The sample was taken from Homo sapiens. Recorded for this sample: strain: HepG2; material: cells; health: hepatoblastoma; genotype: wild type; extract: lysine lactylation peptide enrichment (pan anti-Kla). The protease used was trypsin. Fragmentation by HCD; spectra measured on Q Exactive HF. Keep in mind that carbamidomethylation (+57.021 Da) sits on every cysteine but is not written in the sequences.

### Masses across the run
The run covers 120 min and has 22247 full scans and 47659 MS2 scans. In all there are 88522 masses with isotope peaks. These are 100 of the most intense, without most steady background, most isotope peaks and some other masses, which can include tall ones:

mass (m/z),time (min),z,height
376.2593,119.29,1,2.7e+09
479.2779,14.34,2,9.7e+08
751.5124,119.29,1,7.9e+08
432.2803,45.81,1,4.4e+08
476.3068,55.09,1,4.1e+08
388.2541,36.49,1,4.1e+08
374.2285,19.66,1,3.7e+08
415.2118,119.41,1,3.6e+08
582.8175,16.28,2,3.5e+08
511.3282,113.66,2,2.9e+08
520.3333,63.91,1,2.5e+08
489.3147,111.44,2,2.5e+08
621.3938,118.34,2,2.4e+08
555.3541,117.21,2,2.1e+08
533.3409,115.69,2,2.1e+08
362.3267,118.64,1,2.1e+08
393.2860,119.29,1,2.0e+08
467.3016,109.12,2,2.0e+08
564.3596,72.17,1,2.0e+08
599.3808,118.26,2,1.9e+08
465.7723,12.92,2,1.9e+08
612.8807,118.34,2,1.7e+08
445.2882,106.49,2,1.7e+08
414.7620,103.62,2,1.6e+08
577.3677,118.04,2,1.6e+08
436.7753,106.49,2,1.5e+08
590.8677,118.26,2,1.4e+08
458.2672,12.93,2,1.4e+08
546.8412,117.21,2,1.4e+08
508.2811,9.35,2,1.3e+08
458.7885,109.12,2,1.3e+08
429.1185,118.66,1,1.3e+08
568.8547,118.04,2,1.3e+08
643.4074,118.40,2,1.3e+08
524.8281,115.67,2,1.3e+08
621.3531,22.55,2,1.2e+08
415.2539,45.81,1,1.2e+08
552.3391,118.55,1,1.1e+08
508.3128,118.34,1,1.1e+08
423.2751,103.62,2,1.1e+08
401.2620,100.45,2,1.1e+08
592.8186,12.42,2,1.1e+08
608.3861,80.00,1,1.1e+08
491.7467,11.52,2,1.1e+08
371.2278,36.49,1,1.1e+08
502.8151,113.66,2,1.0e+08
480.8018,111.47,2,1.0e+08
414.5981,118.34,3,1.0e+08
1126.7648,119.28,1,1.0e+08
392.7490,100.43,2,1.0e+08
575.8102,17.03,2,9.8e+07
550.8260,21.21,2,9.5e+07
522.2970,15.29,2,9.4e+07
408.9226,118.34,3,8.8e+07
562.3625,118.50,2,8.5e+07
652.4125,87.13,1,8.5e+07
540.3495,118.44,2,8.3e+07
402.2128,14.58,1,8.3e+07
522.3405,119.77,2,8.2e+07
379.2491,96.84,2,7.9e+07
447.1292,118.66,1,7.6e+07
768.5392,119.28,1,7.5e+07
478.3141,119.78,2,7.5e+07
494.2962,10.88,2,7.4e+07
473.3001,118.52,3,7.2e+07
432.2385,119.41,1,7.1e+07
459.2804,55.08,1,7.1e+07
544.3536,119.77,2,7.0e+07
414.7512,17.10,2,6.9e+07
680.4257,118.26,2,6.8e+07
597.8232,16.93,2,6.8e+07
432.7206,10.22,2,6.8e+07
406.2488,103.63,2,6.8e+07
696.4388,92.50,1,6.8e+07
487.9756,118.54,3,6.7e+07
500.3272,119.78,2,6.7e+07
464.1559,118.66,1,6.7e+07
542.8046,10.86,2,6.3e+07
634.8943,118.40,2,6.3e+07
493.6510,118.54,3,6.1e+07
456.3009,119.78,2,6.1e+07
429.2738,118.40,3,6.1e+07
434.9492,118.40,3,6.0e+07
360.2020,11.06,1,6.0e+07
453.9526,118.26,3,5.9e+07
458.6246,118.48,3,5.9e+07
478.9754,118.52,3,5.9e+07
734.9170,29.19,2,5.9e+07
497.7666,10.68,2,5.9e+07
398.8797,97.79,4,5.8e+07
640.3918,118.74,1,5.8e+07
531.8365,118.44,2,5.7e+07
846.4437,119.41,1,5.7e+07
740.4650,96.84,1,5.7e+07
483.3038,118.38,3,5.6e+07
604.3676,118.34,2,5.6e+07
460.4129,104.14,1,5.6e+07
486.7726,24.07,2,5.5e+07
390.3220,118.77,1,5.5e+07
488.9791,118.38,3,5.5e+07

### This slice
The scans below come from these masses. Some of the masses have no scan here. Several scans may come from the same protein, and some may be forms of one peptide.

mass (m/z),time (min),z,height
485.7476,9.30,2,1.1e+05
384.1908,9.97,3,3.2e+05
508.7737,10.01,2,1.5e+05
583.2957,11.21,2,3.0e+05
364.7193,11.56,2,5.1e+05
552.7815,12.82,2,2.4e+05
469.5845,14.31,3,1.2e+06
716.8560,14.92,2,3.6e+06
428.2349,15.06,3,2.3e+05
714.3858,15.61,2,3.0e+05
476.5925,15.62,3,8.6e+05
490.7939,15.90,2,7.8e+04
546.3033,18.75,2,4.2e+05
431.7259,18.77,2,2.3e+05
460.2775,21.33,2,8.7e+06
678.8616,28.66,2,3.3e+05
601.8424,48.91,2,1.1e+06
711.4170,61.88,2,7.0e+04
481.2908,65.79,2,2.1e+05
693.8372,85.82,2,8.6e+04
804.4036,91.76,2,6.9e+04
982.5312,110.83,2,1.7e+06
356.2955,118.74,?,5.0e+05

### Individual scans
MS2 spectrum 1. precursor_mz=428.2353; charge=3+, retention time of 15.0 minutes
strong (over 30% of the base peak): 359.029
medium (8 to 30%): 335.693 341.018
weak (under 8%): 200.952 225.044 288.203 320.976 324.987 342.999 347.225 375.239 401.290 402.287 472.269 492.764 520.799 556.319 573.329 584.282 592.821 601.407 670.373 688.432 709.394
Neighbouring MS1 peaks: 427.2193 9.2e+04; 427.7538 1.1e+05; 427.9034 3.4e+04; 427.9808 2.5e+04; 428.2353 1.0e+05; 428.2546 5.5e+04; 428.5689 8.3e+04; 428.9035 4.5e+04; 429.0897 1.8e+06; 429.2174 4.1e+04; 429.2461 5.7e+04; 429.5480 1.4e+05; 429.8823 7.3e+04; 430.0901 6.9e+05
Leading candidate: NQHSQSK(+72.02)LLR (prob. 40%)
Source protein: Tetratricopeptide repeat protein 1 (TTC1, Q99614), if the peptide is right
Matched peaks:
288.203 y2
401.290 y3
601.407 y4
688.432 y5
520.799 y8++

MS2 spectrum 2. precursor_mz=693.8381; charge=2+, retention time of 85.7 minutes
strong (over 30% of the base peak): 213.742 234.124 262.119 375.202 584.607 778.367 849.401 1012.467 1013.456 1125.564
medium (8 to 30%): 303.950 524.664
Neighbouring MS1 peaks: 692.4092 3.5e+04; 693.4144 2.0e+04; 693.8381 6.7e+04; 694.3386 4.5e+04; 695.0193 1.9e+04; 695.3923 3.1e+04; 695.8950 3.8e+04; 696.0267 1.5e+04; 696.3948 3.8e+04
Leading candidate: NFLYAWCGK(+72.02)R (prob. 40%)
Source protein: ATP-dependent RNA helicase A (DHX9, Q08211), if the peptide is right
Matched peaks:
778.367 y5
849.401 y6
1012.467 y7
262.119 b2
375.202 b3
234.124 a2

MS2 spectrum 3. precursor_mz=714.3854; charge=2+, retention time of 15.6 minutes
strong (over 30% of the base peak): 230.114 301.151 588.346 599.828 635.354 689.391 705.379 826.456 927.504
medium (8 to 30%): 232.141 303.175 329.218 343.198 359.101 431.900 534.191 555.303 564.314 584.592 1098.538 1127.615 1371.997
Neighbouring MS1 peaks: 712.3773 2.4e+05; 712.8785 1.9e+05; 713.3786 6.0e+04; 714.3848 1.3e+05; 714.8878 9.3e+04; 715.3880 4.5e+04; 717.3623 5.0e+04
Leading candidate: SAAAK(+72.02)THTTALAGR (prob. 90%)
Source protein: Serine/arginine repetitive matrix protein 2 (SRRM2, Q9UQ35)
Matched peaks:
232.141 y2
303.175 y3
588.346 y6
689.391 y7
826.456 y8
927.504 y9
1127.615 y10
564.314 y10++
599.828 y11++
635.354 y12++
230.114 b3
301.151 b4
555.303 y10-H2O++
705.379 precursor-H2O++
343.198 int. AAK(+72.02)

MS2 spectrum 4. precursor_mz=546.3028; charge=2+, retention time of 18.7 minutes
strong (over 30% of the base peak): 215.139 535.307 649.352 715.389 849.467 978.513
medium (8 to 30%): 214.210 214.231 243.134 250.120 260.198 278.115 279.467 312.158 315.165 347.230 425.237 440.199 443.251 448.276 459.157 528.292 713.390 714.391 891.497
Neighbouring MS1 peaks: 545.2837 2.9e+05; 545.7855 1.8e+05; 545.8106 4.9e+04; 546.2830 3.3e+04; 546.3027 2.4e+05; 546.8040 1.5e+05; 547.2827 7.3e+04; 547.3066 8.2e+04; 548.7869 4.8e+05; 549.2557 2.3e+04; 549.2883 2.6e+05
Leading candidate: LEK(+72.02)NSTSLK (prob. 90%)
Source protein: Splicing regulatory glutamine/lysine-rich protein 1 (SREK1, Q8WXA9)
Matched peaks:
260.198 y2
347.230 y3
448.276 y4
535.307 y5
649.352 y6
849.467 y7
425.237 y7++
978.513 y8
243.134 b2
443.251 b3
215.139 a2
315.165 int. K(+72.02)N

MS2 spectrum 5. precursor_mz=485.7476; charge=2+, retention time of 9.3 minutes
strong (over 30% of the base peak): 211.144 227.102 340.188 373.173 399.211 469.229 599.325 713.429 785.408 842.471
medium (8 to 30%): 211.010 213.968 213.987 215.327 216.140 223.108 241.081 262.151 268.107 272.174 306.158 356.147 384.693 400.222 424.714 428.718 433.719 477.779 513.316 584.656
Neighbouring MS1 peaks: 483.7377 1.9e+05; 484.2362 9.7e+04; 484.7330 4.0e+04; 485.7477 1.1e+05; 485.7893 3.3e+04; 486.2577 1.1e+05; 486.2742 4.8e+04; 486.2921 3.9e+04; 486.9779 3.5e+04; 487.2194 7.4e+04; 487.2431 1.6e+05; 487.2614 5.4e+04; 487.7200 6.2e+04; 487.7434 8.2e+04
Leading candidate: NAWK(+72.02)HSR (prob. 90%)
Source protein: mRNA turnover protein 4 homolog (MRTO4, Q9UKD2)
Matched peaks:
262.151 y2
399.211 y3
599.325 y4
785.408 y5
428.718 y6++
384.693 y5-NH3++

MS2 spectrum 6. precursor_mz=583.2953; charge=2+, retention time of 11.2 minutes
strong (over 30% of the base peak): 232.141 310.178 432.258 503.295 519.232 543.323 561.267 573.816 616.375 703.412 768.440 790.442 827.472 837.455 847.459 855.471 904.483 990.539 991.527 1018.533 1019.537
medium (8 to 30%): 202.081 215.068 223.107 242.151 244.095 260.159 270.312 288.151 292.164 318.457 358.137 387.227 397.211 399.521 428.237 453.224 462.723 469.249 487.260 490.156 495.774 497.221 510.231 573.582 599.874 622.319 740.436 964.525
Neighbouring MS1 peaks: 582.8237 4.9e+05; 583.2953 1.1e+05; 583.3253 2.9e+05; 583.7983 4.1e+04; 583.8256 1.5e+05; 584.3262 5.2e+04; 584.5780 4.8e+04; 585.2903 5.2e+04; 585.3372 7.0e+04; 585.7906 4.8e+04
Leading candidate: SSSGGSSLAK(+72.02)GR (prob. 90%)
Source protein: ATP-dependent DNA helicase Q5 (RECQL5, O94762)
Matched peaks:
232.141 y2
432.258 y3
503.295 y4
616.375 y5
703.412 y6
790.442 y7
847.459 y8
904.483 y9
991.527 y10
487.260 y10-H2O++
244.095 b3-H2O
358.137 b5-H2O
202.081 int. SGG

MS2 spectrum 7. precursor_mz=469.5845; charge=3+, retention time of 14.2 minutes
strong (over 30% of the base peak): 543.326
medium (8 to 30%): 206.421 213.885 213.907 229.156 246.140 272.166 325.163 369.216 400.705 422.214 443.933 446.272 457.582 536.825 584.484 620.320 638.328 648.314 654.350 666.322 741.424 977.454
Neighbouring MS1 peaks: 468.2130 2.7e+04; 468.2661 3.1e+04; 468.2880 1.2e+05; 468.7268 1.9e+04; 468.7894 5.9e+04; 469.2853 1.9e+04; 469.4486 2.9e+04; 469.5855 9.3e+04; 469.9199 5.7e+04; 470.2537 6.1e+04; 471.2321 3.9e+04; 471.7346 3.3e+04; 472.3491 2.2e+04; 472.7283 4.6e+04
Leading candidate: EGRPPEPTPAK(+72.02)R (prob. 40%)
Source protein: Serine/arginine repetitive matrix protein 2 (SRRM2, Q9UQ35), if the peptide is right
Matched peaks:
446.272 y3
543.326 y4
272.166 y4++
741.424 y6
666.322 b6
325.163 b3-H2O
422.214 b4-H2O
648.314 b6-H2O
638.328 a6
369.216 int. PAK(+72.02)

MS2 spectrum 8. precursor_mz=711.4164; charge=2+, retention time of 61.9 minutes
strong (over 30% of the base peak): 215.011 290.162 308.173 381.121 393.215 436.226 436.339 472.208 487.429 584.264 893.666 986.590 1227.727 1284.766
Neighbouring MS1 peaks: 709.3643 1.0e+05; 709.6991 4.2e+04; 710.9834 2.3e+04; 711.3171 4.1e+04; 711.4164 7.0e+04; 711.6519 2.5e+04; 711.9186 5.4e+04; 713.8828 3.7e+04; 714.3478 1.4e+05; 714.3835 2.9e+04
Leading candidate: HGLQSLGK(+72.02)VAIAR (prob. 30%)
Source protein: Protein PRRC2A (PRRC2A, P48634), if the peptide is right
Matched peaks:
986.590 y9
1227.727 y11
1284.766 y12
308.173 b3
436.226 b4
290.162 b3-H2O

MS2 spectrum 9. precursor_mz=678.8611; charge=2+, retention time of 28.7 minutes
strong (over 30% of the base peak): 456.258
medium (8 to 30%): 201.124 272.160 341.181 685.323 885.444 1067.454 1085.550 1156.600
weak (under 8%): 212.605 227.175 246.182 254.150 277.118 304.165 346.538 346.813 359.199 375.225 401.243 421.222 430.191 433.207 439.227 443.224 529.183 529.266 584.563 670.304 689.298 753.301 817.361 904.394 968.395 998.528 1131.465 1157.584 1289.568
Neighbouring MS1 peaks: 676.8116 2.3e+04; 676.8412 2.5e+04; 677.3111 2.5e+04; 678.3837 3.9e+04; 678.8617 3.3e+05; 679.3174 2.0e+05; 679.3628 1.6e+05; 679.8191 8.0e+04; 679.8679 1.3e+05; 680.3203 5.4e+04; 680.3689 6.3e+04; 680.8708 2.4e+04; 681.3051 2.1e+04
Leading candidate: TVASIK(+72.02)NDPPSR (prob. 90%)
Source protein: Kinesin-like protein KIF2A (KIF2A, O00139)
Matched peaks:
456.258 y4
685.323 y6
885.444 y7
443.224 y7++
1085.550 y9
1156.600 y10
201.124 b2
272.160 b3
359.199 b4
998.528 b9
439.227 y4-NH3
254.150 b3-H2O
341.181 b4-H2O
401.243 int. SIK(+72.02)
430.191 int. K(+72.02)ND

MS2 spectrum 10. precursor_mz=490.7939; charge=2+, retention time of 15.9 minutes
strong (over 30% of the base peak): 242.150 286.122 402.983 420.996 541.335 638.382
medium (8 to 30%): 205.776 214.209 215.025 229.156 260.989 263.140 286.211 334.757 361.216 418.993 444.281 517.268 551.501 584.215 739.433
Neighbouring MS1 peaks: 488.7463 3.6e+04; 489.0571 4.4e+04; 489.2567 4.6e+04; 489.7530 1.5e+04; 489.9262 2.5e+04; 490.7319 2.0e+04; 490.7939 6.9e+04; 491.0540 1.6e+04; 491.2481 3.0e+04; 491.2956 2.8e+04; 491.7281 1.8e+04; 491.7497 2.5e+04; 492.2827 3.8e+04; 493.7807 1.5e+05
Leading candidate: IQTPPPK(+72.02)K (prob. 80%); alternatively IQTPPPKK(+72.02) (prob. 10%)
Source protein: Protein PRRC2A (PRRC2A, P48634)
Matched peaks (top candidate):
444.281 y3
541.335 y4
638.382 y5
739.433 y6
242.150 b2
361.216 y6-H2O++

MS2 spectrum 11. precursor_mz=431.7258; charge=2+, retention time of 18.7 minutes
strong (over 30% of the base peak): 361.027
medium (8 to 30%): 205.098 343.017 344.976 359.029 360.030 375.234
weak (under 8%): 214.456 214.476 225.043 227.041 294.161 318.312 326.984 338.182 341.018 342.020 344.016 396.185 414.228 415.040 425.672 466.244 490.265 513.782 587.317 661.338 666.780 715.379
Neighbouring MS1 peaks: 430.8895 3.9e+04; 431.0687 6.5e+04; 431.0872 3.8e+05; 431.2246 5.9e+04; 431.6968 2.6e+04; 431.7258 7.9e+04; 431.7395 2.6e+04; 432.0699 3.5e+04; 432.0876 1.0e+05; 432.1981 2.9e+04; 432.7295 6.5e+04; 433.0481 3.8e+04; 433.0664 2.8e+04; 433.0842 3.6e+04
Leading candidate: FGAPDK(+72.02)R (prob. 90%)
Source protein: Protein PRRC2A (PRRC2A, P48634)
Matched peaks:
375.234 y2
490.265 y3
587.317 y4
294.161 y4++
715.379 y6
205.098 b2

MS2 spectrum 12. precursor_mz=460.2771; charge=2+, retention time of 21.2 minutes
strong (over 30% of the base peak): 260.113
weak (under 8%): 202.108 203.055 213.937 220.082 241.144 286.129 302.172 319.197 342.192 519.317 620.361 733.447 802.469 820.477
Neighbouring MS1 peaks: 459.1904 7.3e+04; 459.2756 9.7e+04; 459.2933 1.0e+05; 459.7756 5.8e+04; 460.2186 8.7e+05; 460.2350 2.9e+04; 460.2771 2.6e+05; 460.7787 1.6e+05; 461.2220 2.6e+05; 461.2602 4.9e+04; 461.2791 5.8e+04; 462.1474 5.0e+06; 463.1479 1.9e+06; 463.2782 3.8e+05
Leading candidate: VSLTK(+72.02)TAK (prob. 40%)
Source protein: mRNA turnover protein 4 homolog (MRTO4, Q9UKD2), if the peptide is right
Matched peaks:
319.197 y3
519.317 y4
620.361 y5
733.447 y6
820.477 y7
302.172 y3-NH3
802.469 y7-H2O

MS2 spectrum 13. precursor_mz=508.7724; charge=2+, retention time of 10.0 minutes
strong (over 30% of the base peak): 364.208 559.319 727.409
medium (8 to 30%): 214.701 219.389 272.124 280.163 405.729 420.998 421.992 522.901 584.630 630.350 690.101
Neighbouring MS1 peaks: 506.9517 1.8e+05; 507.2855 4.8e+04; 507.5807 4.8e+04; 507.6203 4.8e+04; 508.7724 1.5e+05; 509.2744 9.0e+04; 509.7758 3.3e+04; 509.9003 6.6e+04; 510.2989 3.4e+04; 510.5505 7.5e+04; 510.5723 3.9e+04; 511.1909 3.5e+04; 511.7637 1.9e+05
Leading candidate: STTPAPK(+72.02)SR (prob. 40%)
Source protein: Serine/arginine repetitive matrix protein 2 (SRRM2, Q9UQ35), if the peptide is right
Matched peaks:
559.319 y4
280.163 y4++
727.409 y6
364.208 y6++
405.729 y7-H2O++
272.124 b3-H2O

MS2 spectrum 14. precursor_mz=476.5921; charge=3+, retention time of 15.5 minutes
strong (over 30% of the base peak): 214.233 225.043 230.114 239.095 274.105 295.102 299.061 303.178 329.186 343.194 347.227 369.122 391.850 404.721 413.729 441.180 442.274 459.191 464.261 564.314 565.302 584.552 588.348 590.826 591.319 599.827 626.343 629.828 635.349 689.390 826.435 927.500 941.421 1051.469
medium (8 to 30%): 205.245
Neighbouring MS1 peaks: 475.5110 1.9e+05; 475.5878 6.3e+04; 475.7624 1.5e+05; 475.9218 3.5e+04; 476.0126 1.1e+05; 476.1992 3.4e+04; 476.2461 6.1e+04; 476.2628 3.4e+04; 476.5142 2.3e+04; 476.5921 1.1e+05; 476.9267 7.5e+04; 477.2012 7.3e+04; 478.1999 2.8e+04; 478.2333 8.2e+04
Same neutral mass as scan 3, at another charge and at about the same time. Recurring here: scan 3's b3, y3, y6, y7, y9, y10++, y11++ and y12++.
Leading candidate: SAAAK(+72.02)THTTALAGR (prob. 75%)
Source protein: Serine/arginine repetitive matrix protein 2 (SRRM2, Q9UQ35), if the peptide is right
Matched peaks:
303.178 y3
588.348 y6
689.390 y7
413.729 y8++
927.500 y9
464.261 y9++
564.314 y10++
599.827 y11++
635.349 y12++
230.114 b3
404.721 y8-H2O++
590.826 y11-H2O++
591.319 y11-NH3++
626.343 y12-H2O++

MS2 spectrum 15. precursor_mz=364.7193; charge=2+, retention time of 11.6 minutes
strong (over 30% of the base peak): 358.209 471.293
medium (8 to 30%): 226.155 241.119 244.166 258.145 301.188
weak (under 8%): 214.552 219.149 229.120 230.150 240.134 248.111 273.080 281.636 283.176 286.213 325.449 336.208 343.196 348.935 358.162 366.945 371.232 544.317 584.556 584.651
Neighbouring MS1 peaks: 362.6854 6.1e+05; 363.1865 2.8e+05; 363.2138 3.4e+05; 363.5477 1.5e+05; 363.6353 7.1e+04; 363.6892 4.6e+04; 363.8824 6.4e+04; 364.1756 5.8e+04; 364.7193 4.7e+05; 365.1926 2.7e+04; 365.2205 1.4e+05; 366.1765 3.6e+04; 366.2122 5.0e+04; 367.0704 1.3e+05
Leading candidate: GK(+72.02)LGGPK (prob. 75%)
Source protein: Protein PRRC2A (PRRC2A, P48634), if the peptide is right
Matched peaks:
244.166 y2
301.188 y3
358.209 y4
471.293 y5
336.208 y6++
258.145 b2
371.232 b3
226.155 y2-H2O
283.176 y3-H2O
240.134 b2-H2O
241.119 b2-NH3
230.150 a2

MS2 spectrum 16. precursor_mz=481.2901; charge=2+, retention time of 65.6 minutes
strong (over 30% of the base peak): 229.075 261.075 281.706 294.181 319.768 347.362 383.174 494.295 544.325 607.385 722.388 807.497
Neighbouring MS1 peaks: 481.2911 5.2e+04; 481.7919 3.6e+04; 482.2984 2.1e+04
Leading candidate: GPSLIK(+72.02)FK (prob. 90%)
Source protein: Zinc fingers and homeoboxes protein 1 (ZHX1, Q9UKY1)
Matched peaks:
294.181 y2
494.295 y3
607.385 y4
807.497 y6

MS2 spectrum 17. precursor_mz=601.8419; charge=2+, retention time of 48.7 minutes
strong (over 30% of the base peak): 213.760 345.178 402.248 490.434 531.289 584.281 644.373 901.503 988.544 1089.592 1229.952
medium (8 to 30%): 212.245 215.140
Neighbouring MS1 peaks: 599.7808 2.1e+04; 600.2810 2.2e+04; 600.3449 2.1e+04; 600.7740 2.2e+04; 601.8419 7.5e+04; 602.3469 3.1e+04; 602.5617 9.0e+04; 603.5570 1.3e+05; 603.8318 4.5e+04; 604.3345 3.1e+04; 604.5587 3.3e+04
Leading candidate: LTSGK(+72.02)LENLR (prob. 90%)
Source protein: Probable ATP-dependent RNA helicase DDX52 (DDX52, Q9Y2R4)
Matched peaks:
402.248 y3
531.289 y4
644.373 y5
901.503 y7
988.544 y8
1089.592 y9
215.140 b2
345.178 int. SGK(+72.02)

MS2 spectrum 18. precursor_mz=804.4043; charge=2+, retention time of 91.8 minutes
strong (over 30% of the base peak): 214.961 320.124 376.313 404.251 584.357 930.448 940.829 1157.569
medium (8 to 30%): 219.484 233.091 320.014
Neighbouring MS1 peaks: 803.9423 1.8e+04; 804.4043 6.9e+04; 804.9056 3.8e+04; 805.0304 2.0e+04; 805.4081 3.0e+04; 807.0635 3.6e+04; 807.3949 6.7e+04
Leading candidate: YSSLNLFDTYK(+72.02)GK (prob. 35%); alternatively YSSLNLFDTYKGK(+72.02) (prob. 5%)
Source protein: Protein PRRC2A (PRRC2A, P48634), if the peptide is right
Matched peaks (top candidate):
404.251 y3
930.448 y7
1157.569 y9
233.091 b2-H2O
320.124 b3-H2O

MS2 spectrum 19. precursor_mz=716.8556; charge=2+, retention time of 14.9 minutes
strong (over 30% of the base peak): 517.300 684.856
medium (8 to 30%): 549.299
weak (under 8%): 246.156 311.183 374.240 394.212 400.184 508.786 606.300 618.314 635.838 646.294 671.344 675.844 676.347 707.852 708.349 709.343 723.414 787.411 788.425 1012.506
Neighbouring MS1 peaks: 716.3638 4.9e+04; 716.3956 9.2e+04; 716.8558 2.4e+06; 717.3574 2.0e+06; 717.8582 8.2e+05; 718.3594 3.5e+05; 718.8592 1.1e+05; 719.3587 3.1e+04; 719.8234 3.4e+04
Leading candidate: YGDGPRPPK(+72.02)M(+15.99)AR (prob. 30%)
Source protein: ATP-dependent RNA helicase A (DHX9, Q08211), if the peptide is right
Matched peaks:
246.156 y2
787.411 y6
394.212 y6++
549.299 y9++
646.294 b6
723.414 y6-CH4SO
517.300 y9-CH4SO++
684.856 precursor-CH4SO++
707.852 precursor-H2O++
708.349 precursor-H2O++ iso1

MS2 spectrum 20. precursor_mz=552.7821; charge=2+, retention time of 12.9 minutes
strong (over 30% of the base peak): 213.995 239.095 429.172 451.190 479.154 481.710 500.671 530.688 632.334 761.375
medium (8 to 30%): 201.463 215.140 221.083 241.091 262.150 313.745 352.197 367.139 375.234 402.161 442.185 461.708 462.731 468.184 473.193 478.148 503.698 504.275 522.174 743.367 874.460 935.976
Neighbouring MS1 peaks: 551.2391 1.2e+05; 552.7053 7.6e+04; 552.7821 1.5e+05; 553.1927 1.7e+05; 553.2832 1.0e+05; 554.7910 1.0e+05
Leading candidate: ETIEQEK(+72.02)R (prob. 75%)
Source protein: Thymosin beta-10 (TMSB10, P63313), if the peptide is right
Matched peaks:
375.234 y2
504.275 y3
632.334 y4
761.375 y5
874.460 y6
743.367 y5-H2O

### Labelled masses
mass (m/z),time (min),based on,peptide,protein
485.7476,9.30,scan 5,NAWK(+72.02)HSR,MRTO4
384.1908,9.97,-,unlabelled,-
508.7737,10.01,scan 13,STTPAPK(+72.02)SR (only a guess),"SRRM2, if the peptide is right"
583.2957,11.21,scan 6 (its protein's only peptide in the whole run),SSSGGSSLAK(+72.02)GR,RECQL5 (rests on one peptide)
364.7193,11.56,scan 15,GK(+72.02)LGGPK (uncertain),"PRRC2A, if the peptide is right"
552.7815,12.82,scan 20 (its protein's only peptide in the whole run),ETIEQEK(+72.02)R (uncertain),"TMSB10, if the peptide is right (rests on one peptide)"
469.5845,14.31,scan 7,EGRPPEPTPAK(+72.02)R (only a guess),"SRRM2, if the peptide is right"
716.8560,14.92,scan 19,YGDGPRPPK(+72.02)M(+15.99)AR (only a guess),"DHX9, if the peptide is right"
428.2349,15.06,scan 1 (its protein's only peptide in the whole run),NQHSQSK(+72.02)LLR (only a guess),"TTC1, if the peptide is right (rests on one peptide)"
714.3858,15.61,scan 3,SAAAK(+72.02)THTTALAGR,SRRM2
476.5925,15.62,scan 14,SAAAK(+72.02)THTTALAGR (uncertain),"SRRM2, if the peptide is right"
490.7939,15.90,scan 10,IQTPPPK(+72.02)K (site uncertain),PRRC2A
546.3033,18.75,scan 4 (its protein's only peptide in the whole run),LEK(+72.02)NSTSLK,SREK1 (rests on one peptide)
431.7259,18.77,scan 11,FGAPDK(+72.02)R,PRRC2A
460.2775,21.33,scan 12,VSLTK(+72.02)TAK (only a guess),"MRTO4, if the peptide is right"
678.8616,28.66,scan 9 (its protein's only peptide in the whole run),TVASIK(+72.02)NDPPSR,KIF2A (rests on one peptide)
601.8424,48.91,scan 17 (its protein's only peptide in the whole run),LTSGK(+72.02)LENLR,DDX52 (rests on one peptide)
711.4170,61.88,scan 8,HGLQSLGK(+72.02)VAIAR (only a guess),"PRRC2A, if the peptide is right"
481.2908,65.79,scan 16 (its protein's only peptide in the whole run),GPSLIK(+72.02)FK,ZHX1 (rests on one peptide)
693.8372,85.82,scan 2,NFLYAWCGK(+72.02)R (only a guess),"DHX9, if the peptide is right"
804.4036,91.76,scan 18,YSSLNLFDTYK(+72.02)GK (only a guess),"PRRC2A, if the peptide is right"
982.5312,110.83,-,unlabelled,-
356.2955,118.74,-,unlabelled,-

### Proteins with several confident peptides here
- Scans 10 and 11: 2 peptides of Protein PRRC2A (PRRC2A, P48634). These scans cover residues 497-503 and 876-883 of its 2157 residues. Scans 8, 15 and 18 may belong here too.